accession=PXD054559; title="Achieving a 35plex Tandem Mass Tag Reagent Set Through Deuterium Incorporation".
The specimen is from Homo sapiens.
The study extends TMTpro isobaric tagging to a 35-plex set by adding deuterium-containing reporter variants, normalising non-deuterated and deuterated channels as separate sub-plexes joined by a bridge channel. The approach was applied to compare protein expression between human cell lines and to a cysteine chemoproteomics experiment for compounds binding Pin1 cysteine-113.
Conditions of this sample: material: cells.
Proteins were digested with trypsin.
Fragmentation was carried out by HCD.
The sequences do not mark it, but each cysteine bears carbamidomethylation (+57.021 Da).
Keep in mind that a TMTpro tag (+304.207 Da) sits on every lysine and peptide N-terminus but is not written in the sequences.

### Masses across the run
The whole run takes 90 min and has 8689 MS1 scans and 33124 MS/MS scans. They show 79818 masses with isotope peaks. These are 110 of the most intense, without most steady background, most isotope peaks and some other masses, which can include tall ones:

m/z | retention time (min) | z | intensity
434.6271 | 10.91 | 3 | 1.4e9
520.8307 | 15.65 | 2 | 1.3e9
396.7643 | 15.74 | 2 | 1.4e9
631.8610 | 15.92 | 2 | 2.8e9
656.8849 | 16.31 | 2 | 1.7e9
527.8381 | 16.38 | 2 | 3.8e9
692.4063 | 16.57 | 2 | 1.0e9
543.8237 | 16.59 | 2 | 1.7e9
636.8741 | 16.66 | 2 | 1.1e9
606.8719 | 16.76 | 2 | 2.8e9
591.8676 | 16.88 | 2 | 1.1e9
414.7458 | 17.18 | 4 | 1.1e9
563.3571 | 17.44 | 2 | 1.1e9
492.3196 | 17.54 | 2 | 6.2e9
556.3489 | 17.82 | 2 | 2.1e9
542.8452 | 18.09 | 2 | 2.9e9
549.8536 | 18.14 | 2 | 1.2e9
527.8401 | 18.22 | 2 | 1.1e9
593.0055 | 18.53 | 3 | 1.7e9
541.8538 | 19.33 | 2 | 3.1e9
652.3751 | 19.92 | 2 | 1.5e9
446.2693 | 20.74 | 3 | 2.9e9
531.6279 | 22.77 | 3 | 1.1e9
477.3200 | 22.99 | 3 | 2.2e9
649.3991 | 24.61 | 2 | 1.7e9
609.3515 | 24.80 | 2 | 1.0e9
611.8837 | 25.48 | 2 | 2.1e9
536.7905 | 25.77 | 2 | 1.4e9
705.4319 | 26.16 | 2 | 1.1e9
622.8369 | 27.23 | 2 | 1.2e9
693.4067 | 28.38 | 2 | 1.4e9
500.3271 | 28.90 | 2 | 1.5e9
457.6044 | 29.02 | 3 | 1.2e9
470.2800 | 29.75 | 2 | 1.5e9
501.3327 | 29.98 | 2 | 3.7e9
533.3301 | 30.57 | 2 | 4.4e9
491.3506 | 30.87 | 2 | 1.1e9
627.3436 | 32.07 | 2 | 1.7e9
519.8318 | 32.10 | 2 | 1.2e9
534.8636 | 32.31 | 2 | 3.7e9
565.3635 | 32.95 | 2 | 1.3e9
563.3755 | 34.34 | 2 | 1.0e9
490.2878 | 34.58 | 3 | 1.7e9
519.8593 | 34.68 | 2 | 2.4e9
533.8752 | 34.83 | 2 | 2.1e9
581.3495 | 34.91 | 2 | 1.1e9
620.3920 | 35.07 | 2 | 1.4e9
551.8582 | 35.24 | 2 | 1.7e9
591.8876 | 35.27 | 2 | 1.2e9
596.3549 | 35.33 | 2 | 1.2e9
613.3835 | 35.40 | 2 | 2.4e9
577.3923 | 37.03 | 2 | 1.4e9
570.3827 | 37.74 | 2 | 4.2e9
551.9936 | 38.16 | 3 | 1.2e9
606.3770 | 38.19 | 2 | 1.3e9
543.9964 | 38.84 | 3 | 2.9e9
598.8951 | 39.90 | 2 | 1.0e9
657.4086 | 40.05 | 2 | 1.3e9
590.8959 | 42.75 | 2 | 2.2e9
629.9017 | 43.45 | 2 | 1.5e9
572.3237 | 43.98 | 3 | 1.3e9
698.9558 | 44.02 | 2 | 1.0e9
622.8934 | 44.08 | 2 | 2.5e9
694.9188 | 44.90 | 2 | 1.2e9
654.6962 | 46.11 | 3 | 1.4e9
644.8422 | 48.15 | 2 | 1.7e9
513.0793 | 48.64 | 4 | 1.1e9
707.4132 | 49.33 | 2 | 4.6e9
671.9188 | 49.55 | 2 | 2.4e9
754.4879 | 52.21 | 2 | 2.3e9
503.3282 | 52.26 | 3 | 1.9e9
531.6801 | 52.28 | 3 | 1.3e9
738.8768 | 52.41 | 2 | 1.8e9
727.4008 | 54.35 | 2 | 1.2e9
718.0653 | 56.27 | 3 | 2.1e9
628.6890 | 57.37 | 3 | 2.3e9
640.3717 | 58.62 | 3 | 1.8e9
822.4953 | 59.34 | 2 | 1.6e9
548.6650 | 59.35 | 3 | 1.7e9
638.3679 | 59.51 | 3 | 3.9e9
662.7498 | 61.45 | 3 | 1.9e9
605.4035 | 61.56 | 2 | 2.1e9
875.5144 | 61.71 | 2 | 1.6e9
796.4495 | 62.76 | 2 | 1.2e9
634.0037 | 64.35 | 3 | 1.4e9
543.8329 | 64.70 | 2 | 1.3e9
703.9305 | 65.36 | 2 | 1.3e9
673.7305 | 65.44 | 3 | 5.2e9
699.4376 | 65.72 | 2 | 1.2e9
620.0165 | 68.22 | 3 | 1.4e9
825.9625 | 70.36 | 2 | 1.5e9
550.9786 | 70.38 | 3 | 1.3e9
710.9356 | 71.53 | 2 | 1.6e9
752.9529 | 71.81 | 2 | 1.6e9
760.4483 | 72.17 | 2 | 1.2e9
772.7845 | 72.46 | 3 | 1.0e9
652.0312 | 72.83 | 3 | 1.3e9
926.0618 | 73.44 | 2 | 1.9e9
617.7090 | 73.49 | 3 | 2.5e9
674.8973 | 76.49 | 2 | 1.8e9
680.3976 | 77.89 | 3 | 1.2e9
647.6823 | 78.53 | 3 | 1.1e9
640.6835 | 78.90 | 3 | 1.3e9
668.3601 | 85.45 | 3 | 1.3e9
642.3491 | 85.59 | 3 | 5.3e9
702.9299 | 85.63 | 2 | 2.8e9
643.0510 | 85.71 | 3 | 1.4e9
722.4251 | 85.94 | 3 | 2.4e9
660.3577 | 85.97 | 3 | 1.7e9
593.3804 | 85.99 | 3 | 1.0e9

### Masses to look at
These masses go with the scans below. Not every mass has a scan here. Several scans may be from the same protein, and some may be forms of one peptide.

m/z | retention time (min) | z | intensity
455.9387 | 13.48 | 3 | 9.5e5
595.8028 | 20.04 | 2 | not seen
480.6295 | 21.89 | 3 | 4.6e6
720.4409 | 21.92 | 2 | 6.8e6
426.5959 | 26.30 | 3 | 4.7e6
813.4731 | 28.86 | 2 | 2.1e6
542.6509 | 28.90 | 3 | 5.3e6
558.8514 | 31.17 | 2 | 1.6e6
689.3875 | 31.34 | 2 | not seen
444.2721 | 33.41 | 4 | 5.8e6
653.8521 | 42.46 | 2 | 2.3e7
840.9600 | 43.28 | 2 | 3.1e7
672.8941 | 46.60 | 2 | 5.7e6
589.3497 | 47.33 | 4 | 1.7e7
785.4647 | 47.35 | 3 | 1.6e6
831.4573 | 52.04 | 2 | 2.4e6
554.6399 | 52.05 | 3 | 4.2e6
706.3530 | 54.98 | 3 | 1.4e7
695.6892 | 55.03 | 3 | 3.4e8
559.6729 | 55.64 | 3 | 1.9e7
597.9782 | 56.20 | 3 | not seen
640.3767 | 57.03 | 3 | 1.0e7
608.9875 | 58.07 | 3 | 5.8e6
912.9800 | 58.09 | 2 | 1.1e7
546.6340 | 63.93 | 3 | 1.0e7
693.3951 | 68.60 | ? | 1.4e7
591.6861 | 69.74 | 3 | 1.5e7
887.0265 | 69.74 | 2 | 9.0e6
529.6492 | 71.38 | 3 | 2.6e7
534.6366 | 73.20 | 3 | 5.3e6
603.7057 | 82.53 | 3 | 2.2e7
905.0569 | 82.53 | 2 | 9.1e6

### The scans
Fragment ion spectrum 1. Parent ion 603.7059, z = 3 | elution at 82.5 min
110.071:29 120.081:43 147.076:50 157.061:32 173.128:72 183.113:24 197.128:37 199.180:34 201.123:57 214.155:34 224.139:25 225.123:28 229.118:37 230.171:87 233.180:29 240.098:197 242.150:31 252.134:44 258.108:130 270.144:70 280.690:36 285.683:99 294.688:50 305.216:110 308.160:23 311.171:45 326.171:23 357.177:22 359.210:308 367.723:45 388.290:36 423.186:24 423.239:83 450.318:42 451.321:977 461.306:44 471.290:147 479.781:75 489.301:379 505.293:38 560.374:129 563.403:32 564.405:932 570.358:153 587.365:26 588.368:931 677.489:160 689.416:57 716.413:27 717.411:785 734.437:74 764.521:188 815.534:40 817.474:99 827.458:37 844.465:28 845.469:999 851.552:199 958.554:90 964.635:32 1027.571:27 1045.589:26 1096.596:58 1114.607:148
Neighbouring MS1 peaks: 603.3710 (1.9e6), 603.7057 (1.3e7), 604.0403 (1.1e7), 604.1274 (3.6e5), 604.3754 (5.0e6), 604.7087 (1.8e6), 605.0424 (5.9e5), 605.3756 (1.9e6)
Top hit: PSVEQLSSLIK 99%
Protein: Trafficking protein particle complex subunit 8 (TRAPPC8, Q9Y2L5)
Peak annotations:
internal LS-28: 173.128
internal LS-18: 183.113
internal LS: 201.123
internal QL-28: 214.155
internal VE: 229.118
internal EQ-18: 240.098
internal QL: 242.150
internal EQ: 258.108
tag ion: 305.216
internal VEQ: 357.177
y1: 451.321
a2: 461.306
b2-18: 471.290
b2: 489.301
a3: 560.374
y2: 564.405
b3-18: 570.358
b3: 588.368
y3: 677.489
a4: 689.416
b4: 717.411
y4: 764.521
a5: 817.474
b5-18: 827.458
b5: 845.469
y5: 851.552
b6: 958.554
y6: 964.635
b7-18: 1027.571
b7: 1045.589
b8-18: 1114.607

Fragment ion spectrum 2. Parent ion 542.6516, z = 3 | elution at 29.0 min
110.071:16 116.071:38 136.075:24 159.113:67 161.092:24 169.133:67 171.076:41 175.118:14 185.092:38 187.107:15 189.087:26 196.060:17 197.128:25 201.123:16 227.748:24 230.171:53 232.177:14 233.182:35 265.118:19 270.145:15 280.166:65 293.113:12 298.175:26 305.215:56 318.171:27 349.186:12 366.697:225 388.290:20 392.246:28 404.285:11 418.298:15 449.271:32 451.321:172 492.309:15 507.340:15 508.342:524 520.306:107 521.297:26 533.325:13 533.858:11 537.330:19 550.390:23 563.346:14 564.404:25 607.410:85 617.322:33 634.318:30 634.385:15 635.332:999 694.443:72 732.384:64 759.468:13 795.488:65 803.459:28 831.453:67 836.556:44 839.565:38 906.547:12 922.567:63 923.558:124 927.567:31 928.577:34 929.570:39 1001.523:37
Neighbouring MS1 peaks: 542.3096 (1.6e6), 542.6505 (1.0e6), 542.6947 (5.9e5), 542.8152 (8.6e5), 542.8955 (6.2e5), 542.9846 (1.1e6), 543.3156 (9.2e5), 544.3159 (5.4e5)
Top hit: SGADPVTSVGK 99%
Protein: Transcription factor IIIB 90 kDa subunit (BRF1, Q92994)
Peak annotations:
internal SV-28: 159.113
internal TS-28: 161.092
internal PV-28: 169.133
internal TS-18: 171.076
internal SV: 187.107
internal TS: 189.087
internal PV: 197.128
internal VT: 201.123
internal PVT-18: 280.166
internal PVT: 298.175
tag ion: 305.215
b1: 392.246
b2: 449.271
y1: 451.321
a3: 492.309
y2: 508.342
b3: 520.306
y3: 607.410
b4-18: 617.322
b4: 635.332
y4: 694.443
b5: 732.384
y5: 795.488
a6: 803.459
b6: 831.453
b8-18: 1001.523

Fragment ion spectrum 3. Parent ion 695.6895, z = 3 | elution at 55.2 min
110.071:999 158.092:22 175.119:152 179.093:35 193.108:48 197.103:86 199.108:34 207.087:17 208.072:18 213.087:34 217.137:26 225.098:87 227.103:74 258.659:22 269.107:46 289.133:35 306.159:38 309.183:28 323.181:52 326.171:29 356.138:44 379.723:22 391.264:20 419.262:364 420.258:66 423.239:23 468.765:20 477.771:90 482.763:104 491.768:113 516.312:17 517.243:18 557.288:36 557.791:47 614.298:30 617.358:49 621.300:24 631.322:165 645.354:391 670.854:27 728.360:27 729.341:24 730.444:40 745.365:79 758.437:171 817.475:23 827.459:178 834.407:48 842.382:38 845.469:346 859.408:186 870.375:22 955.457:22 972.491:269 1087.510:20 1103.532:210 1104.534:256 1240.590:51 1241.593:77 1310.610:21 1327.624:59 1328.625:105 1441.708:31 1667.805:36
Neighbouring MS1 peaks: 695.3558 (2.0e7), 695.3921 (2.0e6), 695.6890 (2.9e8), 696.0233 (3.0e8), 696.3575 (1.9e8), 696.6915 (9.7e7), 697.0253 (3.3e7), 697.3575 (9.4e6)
Top hit: NPEISHMLNNPDIMR 99%
Protein: Ubiquilin-1 (UBQLN1, Q9UMX0)
Peak annotations:
H immonium: 110.071
y1-17: 158.092
y1: 175.119
internal SH-28: 197.103
internal PE-28: 199.108
internal SH-18: 207.087
internal PD: 213.087
internal SH: 225.098
internal PE: 227.103
internal HM: 269.107
y2-17: 289.133
y2: 306.159
internal PDI: 326.171
internal SHM: 356.138
a1: 391.264
b1: 419.262
b6-18^2: 482.763
b6^2: 491.768
b2: 516.312
y4-17: 517.243
b7^2: 557.288
b7^2 iso1: 557.791
y5-17: 614.298
a3: 617.358
y5: 631.322
b3: 645.354
b9^2: 670.854
a4: 730.444
y6: 745.365
b4: 758.437
a5: 817.475
b5-18: 827.459
y7-17: 842.382
b5: 845.469
y7: 859.408
y8-17: 955.457
y8: 972.491
y9: 1103.532
y9 iso1: 1104.534
y10: 1240.590
y10 iso1: 1241.593
y11-17: 1310.610
y11: 1327.624

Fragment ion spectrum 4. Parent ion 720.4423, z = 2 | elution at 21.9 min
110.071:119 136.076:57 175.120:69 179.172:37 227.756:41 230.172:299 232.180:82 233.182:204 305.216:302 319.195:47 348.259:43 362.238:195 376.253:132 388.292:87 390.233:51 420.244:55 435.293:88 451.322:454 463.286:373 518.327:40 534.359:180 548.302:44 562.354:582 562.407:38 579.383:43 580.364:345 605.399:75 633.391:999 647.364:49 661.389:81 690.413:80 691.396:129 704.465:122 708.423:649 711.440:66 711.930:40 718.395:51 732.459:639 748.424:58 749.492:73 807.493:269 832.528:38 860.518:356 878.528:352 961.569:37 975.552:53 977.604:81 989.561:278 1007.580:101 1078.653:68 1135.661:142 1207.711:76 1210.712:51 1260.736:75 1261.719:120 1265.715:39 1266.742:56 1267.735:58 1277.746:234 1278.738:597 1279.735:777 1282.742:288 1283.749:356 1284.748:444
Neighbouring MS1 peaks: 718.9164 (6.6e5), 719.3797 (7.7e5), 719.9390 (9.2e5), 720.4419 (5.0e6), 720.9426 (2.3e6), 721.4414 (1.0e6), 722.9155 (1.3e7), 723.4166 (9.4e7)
Top hit: GTVAVQEK 99%
Protein: Protein NEDD1 (NEDD1, Q8NHV4)
Peak annotations:
tag ion: 305.216
b1: 362.238
a2: 435.293
y1: 451.322
b2: 463.286
a3: 534.359
b3: 562.354
y2: 580.364
a4: 605.399
b4: 633.391
y3-18: 690.413
y3-17: 691.396
a5: 704.465
y3: 708.423
precursor-18^2: 711.440
precursor-17^2: 711.930
b5: 732.459
y4: 807.493
a6: 832.528
b6: 860.518
y5: 878.528
a7: 961.569
y6: 977.604
b7: 989.561
y7: 1078.653

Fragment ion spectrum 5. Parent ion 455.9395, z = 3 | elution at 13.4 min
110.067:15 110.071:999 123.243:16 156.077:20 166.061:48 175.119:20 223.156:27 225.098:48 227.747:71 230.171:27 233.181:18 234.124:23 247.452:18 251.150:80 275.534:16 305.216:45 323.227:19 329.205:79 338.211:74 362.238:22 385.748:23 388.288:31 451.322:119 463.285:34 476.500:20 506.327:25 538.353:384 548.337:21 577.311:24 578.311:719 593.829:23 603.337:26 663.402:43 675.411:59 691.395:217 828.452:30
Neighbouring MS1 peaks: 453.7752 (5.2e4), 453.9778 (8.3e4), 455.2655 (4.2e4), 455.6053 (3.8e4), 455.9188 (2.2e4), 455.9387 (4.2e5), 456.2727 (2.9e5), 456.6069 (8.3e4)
Top hit: GTDLHSK 99%
Protein: DNA polymerase subunit gamma-1 (POLG, P54098)
Peak annotations:
H immonium: 110.071
internal LH-28: 223.156
internal HS: 225.098
internal LH: 251.150
tag ion: 305.216
y3-18^2: 329.205
y3^2: 338.211
b1: 362.238
y4-18^2: 385.748
y1: 451.322
b2: 463.285
y2: 538.353
b3: 578.311
a4: 663.402
y3: 675.411
b4: 691.395
b5: 828.452

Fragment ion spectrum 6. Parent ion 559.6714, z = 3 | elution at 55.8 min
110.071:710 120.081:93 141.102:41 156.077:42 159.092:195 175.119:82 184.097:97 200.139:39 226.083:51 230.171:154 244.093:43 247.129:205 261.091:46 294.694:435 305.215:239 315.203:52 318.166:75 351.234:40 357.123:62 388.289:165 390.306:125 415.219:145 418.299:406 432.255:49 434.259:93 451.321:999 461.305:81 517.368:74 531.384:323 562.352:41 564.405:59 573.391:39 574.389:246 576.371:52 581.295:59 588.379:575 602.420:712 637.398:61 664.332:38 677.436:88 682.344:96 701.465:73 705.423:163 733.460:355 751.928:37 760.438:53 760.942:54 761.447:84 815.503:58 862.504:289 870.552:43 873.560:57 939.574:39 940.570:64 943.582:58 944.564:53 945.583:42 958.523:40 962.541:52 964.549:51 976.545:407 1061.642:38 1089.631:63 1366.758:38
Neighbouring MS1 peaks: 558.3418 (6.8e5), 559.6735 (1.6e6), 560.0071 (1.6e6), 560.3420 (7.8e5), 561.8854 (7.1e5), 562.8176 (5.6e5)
Top hit: LLAMENIHK 99%
Protein: Ninein (NIN, Q8N4C6)
Peak annotations:
H immonium: 110.071
internal EN-18: 226.083
internal EN: 244.093
internal ME: 261.091
y2^2: 294.694
tag ion: 305.215
y3^2: 351.234
a1: 390.306
b1: 418.299
y1: 451.321
b2: 531.384
y2: 588.379
b3: 602.420
y3: 701.465
b4: 733.460
y4: 815.503
b5: 862.504
b6: 976.545
a7: 1061.642
b7: 1089.631

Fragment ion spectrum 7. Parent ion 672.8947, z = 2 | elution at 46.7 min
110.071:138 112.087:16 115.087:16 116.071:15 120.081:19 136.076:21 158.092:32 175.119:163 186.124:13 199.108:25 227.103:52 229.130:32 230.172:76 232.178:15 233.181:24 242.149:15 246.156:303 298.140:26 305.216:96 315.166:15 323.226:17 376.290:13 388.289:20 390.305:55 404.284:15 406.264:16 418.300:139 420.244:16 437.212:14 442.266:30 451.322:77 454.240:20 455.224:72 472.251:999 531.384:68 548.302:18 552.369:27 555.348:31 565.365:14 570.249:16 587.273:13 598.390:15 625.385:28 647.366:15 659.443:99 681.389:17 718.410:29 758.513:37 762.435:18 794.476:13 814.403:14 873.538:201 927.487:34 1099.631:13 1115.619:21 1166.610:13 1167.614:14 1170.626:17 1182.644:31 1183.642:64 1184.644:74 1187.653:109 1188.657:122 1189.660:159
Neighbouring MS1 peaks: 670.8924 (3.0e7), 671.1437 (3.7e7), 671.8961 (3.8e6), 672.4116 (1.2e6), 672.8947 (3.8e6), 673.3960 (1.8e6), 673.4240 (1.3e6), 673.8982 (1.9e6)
Top hit: LLQVDPEAR 99%
Protein: Phosphorylase b kinase gamma catalytic chain, liver/testis isoform (PHKG2, P15735)
Peak annotations:
R-17 immonium: 112.087
y1-17: 158.092
y1: 175.119
internal PE-28: 199.108
internal PE: 227.103
y2-17: 229.130
internal LQ: 242.149
y2: 246.156
internal PEA: 298.140
tag ion: 305.216
a1: 390.305
b1: 418.300
y4-18: 454.240
y4-17: 455.224
y4: 472.251
b2: 531.384
y5-17: 570.249
y5: 587.273
b3: 659.443
b4: 758.513
y7: 814.403
b5: 873.538
y8: 927.487
b7: 1099.631

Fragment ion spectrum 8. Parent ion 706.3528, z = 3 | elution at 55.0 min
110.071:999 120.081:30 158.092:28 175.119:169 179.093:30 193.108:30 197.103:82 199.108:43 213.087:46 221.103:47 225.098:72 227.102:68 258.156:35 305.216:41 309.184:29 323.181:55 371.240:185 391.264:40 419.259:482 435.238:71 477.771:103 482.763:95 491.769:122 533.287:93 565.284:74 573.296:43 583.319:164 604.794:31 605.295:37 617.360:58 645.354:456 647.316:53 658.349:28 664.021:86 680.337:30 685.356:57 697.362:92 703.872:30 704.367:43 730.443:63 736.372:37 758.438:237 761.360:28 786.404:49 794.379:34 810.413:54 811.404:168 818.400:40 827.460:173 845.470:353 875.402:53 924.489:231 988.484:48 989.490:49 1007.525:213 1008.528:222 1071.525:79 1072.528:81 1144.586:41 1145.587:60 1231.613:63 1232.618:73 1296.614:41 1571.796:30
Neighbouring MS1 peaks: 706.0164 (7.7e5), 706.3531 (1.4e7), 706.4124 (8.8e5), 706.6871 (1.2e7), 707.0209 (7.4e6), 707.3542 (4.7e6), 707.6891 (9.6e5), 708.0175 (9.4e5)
Against scan 3, the neutral mass is about 31.99 Da heavier. The peaks in common include scan 3's b1, b3, b4, b5, b6^2 and y1.
Top hit: NPEISHM[+15.9949]LNNPDIM[+15.9949]R 99%
Protein: Ubiquilin-1 (UBQLN1, Q9UMX0)
Peak annotations:
H immonium: 110.071
y1-17: 158.092
y1: 175.119
internal SH-28: 197.103
internal PE-28: 199.108
internal PD: 213.087
internal SH: 225.098
internal PE: 227.102
y2-64: 258.156
tag ion: 305.216
y3-64: 371.240
a1: 391.264
b1: 419.259
y3: 435.238
b6-18^2: 482.763
b6^2: 491.769
b7^2: 565.284
y5-64: 583.319
a3: 617.360
b3: 645.354
y5: 647.316
y6-64: 697.362
a4: 730.443
b4: 758.438
y6: 761.360
y7-64: 811.404
b5-18: 827.460
b5: 845.470
y7: 875.402
y8-64: 924.489
y8: 988.484
y8 iso1: 989.490
y9-64: 1071.525
y9-64 iso1: 1072.528

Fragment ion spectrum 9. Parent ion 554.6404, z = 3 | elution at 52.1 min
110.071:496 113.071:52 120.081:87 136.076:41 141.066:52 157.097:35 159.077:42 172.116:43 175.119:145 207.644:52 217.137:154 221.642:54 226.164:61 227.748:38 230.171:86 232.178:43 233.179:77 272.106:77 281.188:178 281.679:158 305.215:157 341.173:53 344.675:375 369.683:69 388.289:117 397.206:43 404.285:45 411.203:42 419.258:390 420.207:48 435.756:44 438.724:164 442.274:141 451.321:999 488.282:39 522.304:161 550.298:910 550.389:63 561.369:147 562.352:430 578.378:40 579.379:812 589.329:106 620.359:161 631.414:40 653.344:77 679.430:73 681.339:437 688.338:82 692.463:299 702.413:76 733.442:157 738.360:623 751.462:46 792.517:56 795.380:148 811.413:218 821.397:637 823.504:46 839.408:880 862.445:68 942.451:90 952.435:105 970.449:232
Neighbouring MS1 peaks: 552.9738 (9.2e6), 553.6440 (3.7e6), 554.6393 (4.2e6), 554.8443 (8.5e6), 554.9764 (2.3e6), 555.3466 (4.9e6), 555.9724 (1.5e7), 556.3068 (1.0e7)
Top hit: NMMGTMIQK 99%
Protein: Isoform 4 of Nuclear factor NF-kappa-B p100 subunit (NFKB2, Q00653-4) (or a close relative)
Peak annotations:
internal GT-18: 141.066
internal GT: 159.077
y1^2: 226.164
y2-17^2: 281.679
tag ion: 305.215
b1: 419.258
y1: 451.321
a2: 522.304
b2: 550.298
y2-18: 561.369
y2-17: 562.352
y2: 579.379
a3: 653.344
b3: 681.339
y3: 692.463
b4: 738.360
a5: 811.413
b5-18: 821.397
y4: 823.504
b5: 839.408
a6: 942.451
b6-18: 952.435
b6: 970.449

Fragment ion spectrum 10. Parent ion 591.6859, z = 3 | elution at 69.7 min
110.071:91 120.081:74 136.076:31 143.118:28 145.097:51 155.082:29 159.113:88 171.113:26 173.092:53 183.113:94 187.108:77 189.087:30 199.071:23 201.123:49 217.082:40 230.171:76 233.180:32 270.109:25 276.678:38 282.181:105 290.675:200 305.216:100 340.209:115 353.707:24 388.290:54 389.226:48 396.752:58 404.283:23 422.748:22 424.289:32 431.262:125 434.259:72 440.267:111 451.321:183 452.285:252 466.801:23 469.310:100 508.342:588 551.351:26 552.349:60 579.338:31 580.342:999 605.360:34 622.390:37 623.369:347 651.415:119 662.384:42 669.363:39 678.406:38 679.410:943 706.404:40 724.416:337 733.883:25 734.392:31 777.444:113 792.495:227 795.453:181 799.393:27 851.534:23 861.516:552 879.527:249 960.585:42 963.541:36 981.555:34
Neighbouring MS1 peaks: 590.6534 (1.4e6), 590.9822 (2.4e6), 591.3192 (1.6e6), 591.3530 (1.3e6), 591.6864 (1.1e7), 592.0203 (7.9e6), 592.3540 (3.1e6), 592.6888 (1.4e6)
Top hit: FQVLSVATDGK 99%
Protein: Cytoplasmic dynein 2 intermediate chain 2 (DYNC2I2, Q96EX3)
Peak annotations:
F immonium: 120.081
internal VA-28: 143.118
internal AT-28: 145.097
internal AT-18: 155.082
internal SV-28: 159.113
internal VA: 171.113
internal AT: 173.092
internal LS-18: 183.113
internal SV: 187.108
internal TD-28: 189.087
internal TD-18: 199.071
internal LS: 201.123
internal TD: 217.082
tag ion: 305.216
y4-18^2: 353.707
y5-18^2: 389.226
a1: 424.289
y1: 451.321
b1: 452.285
y2: 508.342
a2: 552.349
b2: 580.342
y3-18: 605.360
y3: 623.369
a3: 651.415
b3-17: 662.384
b3: 679.410
y4-18: 706.404
y4: 724.416
y5-18: 777.444
b4: 792.495
y5: 795.453
a5: 851.534
b5-18: 861.516
b5: 879.527
b6-18: 960.585
y7-18: 963.541
y7: 981.555

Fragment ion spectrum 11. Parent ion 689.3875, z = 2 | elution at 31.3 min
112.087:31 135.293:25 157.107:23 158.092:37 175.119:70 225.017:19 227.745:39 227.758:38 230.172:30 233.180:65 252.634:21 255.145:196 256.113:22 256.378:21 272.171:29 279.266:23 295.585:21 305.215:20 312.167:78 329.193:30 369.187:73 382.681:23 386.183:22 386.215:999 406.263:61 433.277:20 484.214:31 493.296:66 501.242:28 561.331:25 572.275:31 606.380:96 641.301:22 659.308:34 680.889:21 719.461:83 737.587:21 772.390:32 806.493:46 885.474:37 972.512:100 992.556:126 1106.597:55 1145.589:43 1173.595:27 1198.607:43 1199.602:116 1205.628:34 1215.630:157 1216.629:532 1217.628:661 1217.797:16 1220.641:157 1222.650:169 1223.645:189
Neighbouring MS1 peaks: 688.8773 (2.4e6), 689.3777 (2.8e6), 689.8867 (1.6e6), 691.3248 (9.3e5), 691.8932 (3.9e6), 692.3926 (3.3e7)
Top hit: TSLLSADGGPR 99%
Protein: Suppressor APC domain-containing protein 2 (SAPCD2, Q86UD0)
Peak annotations:
R-17 immonium: 112.087
y1-18: 157.107
y1-17: 158.092
y1: 175.119
y2-17: 255.145
y2: 272.171
tag ion: 305.215
y3-17: 312.167
y3: 329.193
y4-17: 369.187
y4: 386.215
b1: 406.263
y5-17: 484.214
b2: 493.296
y5: 501.242
y6: 572.275
b3: 606.380
y7-18: 641.301
y7: 659.308
b4: 719.461
y8: 772.390
b5: 806.493
y9: 885.474
y10: 972.512
b7: 992.556
b9: 1106.597

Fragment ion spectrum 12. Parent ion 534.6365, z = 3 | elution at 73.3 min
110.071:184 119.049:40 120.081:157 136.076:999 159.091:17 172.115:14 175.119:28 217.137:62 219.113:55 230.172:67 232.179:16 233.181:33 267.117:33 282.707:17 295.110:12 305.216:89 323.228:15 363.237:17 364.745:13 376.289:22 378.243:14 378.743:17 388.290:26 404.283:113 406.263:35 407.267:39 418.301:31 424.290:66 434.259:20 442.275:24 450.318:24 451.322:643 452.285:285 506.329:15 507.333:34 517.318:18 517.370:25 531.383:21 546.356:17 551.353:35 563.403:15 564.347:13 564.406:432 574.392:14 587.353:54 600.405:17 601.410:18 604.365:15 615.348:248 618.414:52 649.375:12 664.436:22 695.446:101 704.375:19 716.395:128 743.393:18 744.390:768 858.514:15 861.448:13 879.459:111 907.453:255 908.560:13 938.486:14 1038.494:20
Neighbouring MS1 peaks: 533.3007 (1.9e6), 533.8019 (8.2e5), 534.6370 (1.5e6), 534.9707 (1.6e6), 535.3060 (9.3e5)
Top hit: FYEYMLK 99%
Protein: Sodium/hydrogen exchanger 6 (SLC9A6, Q92581)
Peak annotations:
F immonium: 120.081
Y immonium: 136.076
internal YM-28: 267.117
y2^2: 282.707
internal YM: 295.110
tag ion: 305.216
a1: 424.290
y1: 451.322
b1: 452.285
y2: 564.406
a2: 587.353
b2: 615.348
y3: 695.446
a3: 716.395
b3: 744.390
y4: 858.514
a4: 879.459
b4: 907.453
b5: 1038.494

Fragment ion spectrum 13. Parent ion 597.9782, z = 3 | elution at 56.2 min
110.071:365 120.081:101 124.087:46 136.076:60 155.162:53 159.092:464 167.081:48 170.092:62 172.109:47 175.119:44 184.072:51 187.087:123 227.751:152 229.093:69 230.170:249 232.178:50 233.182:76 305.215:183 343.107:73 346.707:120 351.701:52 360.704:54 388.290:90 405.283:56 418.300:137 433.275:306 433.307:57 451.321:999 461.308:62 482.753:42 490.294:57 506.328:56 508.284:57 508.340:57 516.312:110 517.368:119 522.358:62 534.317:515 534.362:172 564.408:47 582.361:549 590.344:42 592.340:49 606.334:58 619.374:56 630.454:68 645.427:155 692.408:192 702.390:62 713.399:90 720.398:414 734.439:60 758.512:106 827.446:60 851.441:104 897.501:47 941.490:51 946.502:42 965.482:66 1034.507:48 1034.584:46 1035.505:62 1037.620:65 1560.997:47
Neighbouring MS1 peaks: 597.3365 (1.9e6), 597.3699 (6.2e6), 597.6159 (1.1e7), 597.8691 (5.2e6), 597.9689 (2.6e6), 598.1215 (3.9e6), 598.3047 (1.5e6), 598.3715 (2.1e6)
Top hit: QTWMNNMMK 99%
Protein: DNA topoisomerase 2-beta (TOP2B, Q02880)
Peak annotations:
W immonium: 159.092
internal NN: 229.093
tag ion: 305.215
a1: 405.283
b1: 433.275
y1-18: 433.307
y1: 451.321
a2: 506.328
b2-18: 516.312
b2: 534.317
y2: 582.361
a3: 692.408
b3-18: 702.390
y3: 713.399
b3: 720.398
y4: 827.446
b4: 851.441
y5: 941.490
b5: 965.482

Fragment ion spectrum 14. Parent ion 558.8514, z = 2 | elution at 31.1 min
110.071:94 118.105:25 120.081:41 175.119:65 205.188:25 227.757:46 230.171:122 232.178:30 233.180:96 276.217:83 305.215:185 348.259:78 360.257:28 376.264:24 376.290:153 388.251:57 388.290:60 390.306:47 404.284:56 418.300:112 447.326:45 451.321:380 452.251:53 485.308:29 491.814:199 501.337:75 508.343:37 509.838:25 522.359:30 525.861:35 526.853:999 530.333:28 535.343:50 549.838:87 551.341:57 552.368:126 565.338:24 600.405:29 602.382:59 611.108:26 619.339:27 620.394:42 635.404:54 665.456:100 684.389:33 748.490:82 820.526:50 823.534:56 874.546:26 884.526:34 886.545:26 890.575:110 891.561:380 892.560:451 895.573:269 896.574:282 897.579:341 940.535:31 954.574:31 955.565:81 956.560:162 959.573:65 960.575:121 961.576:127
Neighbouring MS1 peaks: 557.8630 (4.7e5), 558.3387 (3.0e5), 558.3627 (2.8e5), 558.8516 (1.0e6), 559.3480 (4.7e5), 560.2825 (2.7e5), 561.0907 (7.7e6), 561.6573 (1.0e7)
Top hit: no confident match

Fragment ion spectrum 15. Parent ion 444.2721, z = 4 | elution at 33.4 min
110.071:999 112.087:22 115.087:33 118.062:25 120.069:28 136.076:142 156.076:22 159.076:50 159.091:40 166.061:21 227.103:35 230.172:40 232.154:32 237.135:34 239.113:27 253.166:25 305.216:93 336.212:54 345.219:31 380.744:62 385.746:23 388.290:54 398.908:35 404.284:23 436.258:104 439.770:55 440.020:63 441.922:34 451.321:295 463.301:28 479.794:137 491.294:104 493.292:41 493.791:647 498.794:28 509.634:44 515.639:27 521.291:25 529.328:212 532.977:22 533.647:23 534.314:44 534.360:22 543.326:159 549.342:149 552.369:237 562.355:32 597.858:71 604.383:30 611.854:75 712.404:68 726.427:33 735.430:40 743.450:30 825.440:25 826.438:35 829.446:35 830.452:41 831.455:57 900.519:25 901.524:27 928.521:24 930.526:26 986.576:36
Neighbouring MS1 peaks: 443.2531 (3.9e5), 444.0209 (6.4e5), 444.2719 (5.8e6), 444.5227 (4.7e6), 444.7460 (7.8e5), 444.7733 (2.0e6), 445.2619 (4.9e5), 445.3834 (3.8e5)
Top hit: WLRPEVHTK 99%
Protein: Zinc finger protein 396 (ZNF396, Q96N95) (or a close relative)
Peak annotations:
H immonium: 110.071
R-17 immonium: 112.087
W immonium: 159.091
internal PE: 227.103
internal VH: 237.135
internal HT: 239.113
tag ion: 305.216
y3-18^2: 336.212
y3^2: 345.219
b3^2: 380.744
y4-18^2: 385.746
precursor-18^4: 439.770
precursor-17^4: 440.020
b8^3: 441.922
y1: 451.321
a1: 463.301
b1: 491.294
b5^2: 493.791
y6-18^2: 498.794
y2-18: 534.360
b6^2: 543.326
y2: 552.369
b2: 604.383
b7^2: 611.854
b3-17: 743.450
y5-17: 900.519
y5-17 iso1: 901.524
b5: 986.576

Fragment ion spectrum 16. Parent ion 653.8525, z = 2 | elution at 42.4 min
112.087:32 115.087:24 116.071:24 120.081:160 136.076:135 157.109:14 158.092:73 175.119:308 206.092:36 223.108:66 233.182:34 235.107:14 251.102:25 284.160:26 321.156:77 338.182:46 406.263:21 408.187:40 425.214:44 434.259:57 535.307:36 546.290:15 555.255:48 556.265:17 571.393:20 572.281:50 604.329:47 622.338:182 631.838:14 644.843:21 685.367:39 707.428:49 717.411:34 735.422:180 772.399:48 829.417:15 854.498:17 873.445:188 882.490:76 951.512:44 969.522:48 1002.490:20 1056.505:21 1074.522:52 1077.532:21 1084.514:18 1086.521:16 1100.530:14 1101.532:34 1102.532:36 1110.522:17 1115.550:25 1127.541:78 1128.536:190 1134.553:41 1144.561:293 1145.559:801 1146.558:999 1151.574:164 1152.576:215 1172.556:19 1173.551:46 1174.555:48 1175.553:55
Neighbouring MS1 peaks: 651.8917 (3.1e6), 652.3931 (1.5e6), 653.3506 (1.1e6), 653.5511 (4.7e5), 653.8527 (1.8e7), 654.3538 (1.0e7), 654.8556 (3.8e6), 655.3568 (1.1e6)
Top hit: ETSIFSYR 99%
Protein: Hepatocyte growth factor receptor (MET, P08581)
Peak annotations:
R-17 immonium: 112.087
F immonium: 120.081
Y immonium: 136.076
y1-18: 157.109
y1-17: 158.092
y1: 175.119
y2-17: 321.156
y2: 338.182
a1: 406.263
y3-17: 408.187
y3: 425.214
b1: 434.259
b2: 535.307
y4-17: 555.255
y4: 572.281
b3-18: 604.329
b3: 622.338
precursor-18^2: 644.843
y5: 685.367
a4: 707.428
b4-18: 717.411
b4: 735.422
y6: 772.399
a5: 854.498
y7: 873.445
b5: 882.490
b6-18: 951.512
b6: 969.522

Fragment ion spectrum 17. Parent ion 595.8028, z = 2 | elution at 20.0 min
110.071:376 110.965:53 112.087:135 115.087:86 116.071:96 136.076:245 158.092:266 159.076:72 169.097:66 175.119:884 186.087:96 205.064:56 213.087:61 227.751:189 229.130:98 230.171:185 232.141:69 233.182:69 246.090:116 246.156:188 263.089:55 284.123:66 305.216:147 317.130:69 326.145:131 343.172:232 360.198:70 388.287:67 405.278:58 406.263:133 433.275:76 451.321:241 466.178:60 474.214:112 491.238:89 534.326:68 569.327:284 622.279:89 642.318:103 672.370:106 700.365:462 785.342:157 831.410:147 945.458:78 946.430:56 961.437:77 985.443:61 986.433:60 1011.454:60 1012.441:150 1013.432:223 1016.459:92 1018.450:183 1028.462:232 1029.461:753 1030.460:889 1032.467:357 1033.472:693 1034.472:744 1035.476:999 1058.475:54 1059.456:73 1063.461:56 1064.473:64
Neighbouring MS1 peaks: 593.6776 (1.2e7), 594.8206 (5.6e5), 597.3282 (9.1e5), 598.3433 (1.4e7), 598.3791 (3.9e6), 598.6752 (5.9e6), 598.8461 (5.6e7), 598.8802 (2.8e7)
Top hit: TYMMNAR 99%
Protein: DNA repair nuclease/redox regulator APEX1 (APEX1, P27695)
Peak annotations:
R-17 immonium: 112.087
Y immonium: 136.076
y1-17: 158.092
y1: 175.119
y2-17: 229.130
y2: 246.156
tag ion: 305.216
internal MNA: 317.130
y3-17: 343.172
y3: 360.198
b1: 406.263
y4-17: 474.214
y4: 491.238
b2: 569.327
y5: 622.279
a3: 672.370
b3: 700.365
y6: 785.342
b4: 831.410
b5: 945.458

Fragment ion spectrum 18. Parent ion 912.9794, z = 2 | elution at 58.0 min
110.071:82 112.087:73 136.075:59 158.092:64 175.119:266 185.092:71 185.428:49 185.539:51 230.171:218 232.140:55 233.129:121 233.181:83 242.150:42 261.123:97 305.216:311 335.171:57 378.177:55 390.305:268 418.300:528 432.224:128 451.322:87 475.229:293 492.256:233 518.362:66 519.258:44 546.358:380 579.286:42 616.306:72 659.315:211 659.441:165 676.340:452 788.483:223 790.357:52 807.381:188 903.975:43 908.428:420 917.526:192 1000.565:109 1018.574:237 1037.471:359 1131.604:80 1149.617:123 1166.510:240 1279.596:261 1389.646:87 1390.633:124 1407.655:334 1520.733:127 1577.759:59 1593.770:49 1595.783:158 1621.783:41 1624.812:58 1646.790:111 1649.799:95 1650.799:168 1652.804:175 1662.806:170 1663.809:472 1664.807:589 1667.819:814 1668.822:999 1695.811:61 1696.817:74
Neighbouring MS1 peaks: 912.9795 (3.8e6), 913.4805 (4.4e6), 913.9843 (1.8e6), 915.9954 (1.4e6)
Top hit: LQLEETMPSPYGR 99%
Protein: DNA topoisomerase 2-beta (TOP2B, Q02880)
Peak annotations:
R-17 immonium: 112.087
Y immonium: 136.075
y1-17: 158.092
y1: 175.119
internal PS: 185.092
y2: 232.140
internal PY-28: 233.129
internal QL: 242.150
internal PY: 261.123
tag ion: 305.216
y3-17: 378.177
a1: 390.305
b1: 418.300
y4-17: 475.229
y4: 492.256
a2: 518.362
b2: 546.358
y5: 579.286
y6-17: 659.315
b3: 659.441
y6: 676.340
b4: 788.483
y7-17: 790.357
y7: 807.381
precursor-18^2: 903.975
y8: 908.428
b5: 917.526
b6-18: 1000.565
b6: 1018.574
y9: 1037.471
b7-18: 1131.604
b7: 1149.617
y10: 1166.510
y11: 1279.596
y12-18: 1389.646
y12-17: 1390.633
y12: 1407.655

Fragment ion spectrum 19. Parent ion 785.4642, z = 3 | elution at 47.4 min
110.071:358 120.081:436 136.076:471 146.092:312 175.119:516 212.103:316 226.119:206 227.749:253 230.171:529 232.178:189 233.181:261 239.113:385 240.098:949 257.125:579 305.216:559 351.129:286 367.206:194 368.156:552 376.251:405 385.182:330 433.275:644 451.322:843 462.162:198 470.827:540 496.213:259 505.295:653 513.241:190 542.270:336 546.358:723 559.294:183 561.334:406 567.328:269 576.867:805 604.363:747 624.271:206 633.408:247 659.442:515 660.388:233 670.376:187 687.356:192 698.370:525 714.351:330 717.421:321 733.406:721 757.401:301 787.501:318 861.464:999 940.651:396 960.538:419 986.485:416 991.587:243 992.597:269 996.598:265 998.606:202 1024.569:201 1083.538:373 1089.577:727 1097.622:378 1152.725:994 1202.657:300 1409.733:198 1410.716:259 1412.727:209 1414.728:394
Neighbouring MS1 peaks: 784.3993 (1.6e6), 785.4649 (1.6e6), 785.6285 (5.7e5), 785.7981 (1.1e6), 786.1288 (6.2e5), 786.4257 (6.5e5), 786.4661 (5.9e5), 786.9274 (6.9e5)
Top hit: AEVEQVELPDGKK 99%
Protein: RNA-binding protein 28 (RBM28, Q9NW13)
Peak annotations:
tag ion: 305.216
b1: 376.251
y1: 451.322
y3^2: 470.827
b2: 505.295
y5^2: 576.867
b3: 604.363
y6^2: 633.408
b4: 733.406
b5: 861.464
y3: 940.651
b6: 960.538
b7: 1089.577
y5: 1152.725
b8: 1202.657
b10: 1414.728

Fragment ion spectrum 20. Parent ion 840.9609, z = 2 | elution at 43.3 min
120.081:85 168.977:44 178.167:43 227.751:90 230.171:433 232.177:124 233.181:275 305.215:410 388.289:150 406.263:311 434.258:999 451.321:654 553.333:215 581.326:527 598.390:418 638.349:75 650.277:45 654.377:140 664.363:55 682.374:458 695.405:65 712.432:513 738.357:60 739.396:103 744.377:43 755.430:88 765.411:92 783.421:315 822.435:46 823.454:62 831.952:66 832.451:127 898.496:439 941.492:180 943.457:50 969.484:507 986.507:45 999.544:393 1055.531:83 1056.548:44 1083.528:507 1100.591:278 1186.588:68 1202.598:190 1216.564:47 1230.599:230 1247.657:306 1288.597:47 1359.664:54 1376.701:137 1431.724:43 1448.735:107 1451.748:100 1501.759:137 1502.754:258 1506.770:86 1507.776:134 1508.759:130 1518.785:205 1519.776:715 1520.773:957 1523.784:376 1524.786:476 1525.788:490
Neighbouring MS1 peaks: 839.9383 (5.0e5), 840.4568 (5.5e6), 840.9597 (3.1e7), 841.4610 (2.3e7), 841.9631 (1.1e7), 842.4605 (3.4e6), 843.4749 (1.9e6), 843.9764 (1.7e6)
Top hit: EFTTGENFK 99%
Protein: Sulfhydryl oxidase 2 (QSOX2, Q6ZRP7)
Peak annotations:
F immonium: 120.081
tag ion: 305.215
a1: 406.263
b1: 434.258
y1: 451.321
a2: 553.333
b2: 581.326
y2: 598.390
a3: 654.377
b3-18: 664.363
b3: 682.374
y3-17: 695.405
y3: 712.432
a4: 755.430
b4-18: 765.411
b4: 783.421
b5-18: 822.435
precursor-18^2: 831.952
precursor-17^2: 832.451
y5: 898.496
a6: 941.492
b6: 969.484
y6: 999.544
a7: 1055.531
b7: 1083.528
y7: 1100.591
a8: 1202.598
b8: 1230.599
y8: 1247.657

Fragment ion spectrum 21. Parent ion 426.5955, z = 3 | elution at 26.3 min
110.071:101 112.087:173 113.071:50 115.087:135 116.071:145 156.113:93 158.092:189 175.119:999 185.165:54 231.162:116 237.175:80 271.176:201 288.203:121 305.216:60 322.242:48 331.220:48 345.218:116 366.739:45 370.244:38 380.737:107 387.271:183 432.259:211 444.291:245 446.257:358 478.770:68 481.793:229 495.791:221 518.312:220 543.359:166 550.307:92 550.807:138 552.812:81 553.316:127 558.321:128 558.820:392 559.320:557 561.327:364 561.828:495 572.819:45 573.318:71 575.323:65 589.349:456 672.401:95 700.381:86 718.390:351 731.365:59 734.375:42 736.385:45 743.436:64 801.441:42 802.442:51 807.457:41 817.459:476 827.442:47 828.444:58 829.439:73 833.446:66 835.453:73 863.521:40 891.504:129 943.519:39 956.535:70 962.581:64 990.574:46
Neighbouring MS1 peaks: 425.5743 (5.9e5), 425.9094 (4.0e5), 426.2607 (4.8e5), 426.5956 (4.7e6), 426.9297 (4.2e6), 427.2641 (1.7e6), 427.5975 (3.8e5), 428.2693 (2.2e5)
Top hit: RVEAMVIR 99%
Protein: Cytoplasmic dynein 2 intermediate chain 2 (DYNC2I2, Q96EX3)
Peak annotations:
R-17 immonium: 112.087
y1-17: 158.092
y1: 175.119
b1^2: 231.162
y2-17: 271.176
y2: 288.203
tag ion: 305.216
b3^2: 345.218
y3-17: 370.244
b4^2: 380.737
y3: 387.271
b5^2: 446.257
b6^2: 495.791
y4: 518.312
b2-17: 543.359
y5: 589.349
b3-17: 672.401
y6-18: 700.381
y6: 718.390
b4-17: 743.436
y7: 817.459
b5: 891.504
a6: 962.581
b6: 990.574

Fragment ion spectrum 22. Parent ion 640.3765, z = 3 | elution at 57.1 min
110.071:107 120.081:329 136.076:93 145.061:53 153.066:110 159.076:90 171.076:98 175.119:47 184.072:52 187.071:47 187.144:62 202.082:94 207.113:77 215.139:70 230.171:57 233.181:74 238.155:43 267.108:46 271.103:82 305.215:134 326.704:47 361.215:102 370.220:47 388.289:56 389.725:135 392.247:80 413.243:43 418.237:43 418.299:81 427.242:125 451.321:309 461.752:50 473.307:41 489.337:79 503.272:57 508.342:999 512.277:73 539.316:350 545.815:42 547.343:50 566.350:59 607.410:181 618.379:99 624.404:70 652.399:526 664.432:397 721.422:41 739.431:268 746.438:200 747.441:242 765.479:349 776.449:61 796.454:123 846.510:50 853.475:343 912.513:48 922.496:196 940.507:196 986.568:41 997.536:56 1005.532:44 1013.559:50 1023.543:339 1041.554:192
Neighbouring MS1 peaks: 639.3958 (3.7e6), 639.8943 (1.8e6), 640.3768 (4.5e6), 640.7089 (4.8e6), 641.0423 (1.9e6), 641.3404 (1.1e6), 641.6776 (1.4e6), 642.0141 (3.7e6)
Top hit: SFISGGSTITGVGK 99%
Protein: Hepatocyte growth factor receptor (MET, P08581)
Peak annotations:
F immonium: 120.081
internal SG: 145.061
internal TG: 159.076
internal SGG-18: 184.072
internal TI-28: 187.144
internal SGG: 202.082
internal TI: 215.139
tag ion: 305.215
b1: 392.247
y1: 451.321
y2: 508.342
b2: 539.316
y3: 607.410
a3: 624.404
b3: 652.399
y4: 664.432
b4-18: 721.422
b4: 739.431
y5: 765.479
b5: 796.454
b6: 853.475
a7: 912.513
b7-18: 922.496
b7: 940.507
a8: 1013.559
b8-18: 1023.543
b8: 1041.554

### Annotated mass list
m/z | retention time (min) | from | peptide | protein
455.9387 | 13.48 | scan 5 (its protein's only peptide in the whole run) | GTDLHSK | POLG (rests on one peptide)
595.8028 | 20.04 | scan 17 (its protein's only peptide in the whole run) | TYMMNAR | APEX1 (rests on one peptide)
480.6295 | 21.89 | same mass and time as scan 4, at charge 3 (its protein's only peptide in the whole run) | GTVAVQEK | NEDD1 (rests on one peptide)
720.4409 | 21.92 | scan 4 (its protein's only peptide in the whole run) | GTVAVQEK | NEDD1 (rests on one peptide)
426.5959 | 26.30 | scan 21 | RVEAMVIR | DYNC2I2
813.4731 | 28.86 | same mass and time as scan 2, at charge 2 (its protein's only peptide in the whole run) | SGADPVTSVGK | BRF1 (rests on one peptide)
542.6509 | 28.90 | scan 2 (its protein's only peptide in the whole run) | SGADPVTSVGK | BRF1 (rests on one peptide)
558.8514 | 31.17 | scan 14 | unassigned | -
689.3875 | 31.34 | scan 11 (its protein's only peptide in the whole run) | TSLLSADGGPR | SAPCD2 (rests on one peptide)
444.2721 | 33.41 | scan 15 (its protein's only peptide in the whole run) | WLRPEVHTK | ZNF396 (or a close relative) (rests on one peptide)
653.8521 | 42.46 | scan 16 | ETSIFSYR | MET
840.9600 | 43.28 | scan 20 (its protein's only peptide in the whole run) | EFTTGENFK | QSOX2 (rests on one peptide)
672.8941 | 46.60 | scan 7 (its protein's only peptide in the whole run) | LLQVDPEAR | PHKG2 (rests on one peptide)
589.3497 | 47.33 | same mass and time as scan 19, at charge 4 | AEVEQVELPDGKK | RBM28
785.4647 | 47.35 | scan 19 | AEVEQVELPDGKK | RBM28
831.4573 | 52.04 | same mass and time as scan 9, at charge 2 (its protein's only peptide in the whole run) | NMMGTMIQK | NFKB2 (or a close relative) (rests on one peptide)
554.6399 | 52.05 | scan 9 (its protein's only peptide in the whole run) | NMMGTMIQK | NFKB2 (or a close relative) (rests on one peptide)
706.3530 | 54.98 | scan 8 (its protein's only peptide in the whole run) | NPEISHM[+15.9949]LNNPDIM[+15.9949]R | UBQLN1 (rests on one peptide)
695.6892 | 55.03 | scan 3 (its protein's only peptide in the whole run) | NPEISHMLNNPDIMR | UBQLN1 (rests on one peptide)
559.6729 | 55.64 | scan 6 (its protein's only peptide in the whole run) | LLAMENIHK | NIN (rests on one peptide)
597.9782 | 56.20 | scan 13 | QTWMNNMMK | TOP2B
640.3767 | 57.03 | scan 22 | SFISGGSTITGVGK | MET
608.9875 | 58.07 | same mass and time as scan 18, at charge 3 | LQLEETMPSPYGR | TOP2B
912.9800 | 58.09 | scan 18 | LQLEETMPSPYGR | TOP2B
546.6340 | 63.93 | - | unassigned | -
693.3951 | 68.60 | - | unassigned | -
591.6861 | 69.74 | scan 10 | FQVLSVATDGK | DYNC2I2
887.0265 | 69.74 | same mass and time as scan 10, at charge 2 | FQVLSVATDGK | DYNC2I2
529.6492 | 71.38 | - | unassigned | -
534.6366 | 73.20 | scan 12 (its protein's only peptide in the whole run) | FYEYMLK | SLC9A6 (rests on one peptide)
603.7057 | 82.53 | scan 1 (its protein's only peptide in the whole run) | PSVEQLSSLIK | TRAPPC8 (rests on one peptide)
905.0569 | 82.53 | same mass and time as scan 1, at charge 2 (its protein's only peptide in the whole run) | PSVEQLSSLIK | TRAPPC8 (rests on one peptide)

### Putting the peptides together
- Scans 10 and 21: 2 peptides of Cytoplasmic dynein 2 intermediate chain 2 (DYNC2I2, Q96EX3). These scans cover residues 114-121 and 284-294 of its 536 residues.
- Scans 13 and 18: 2 peptides of DNA topoisomerase 2-beta (TOP2B, Q02880). These scans cover residues 213-221 and 1228-1240 of its 1626 residues.
- Scans 16 and 22: 2 peptides of Hepatocyte growth factor receptor (MET, P08581). These scans cover residues 732-739 and 752-765 of its 1390 residues.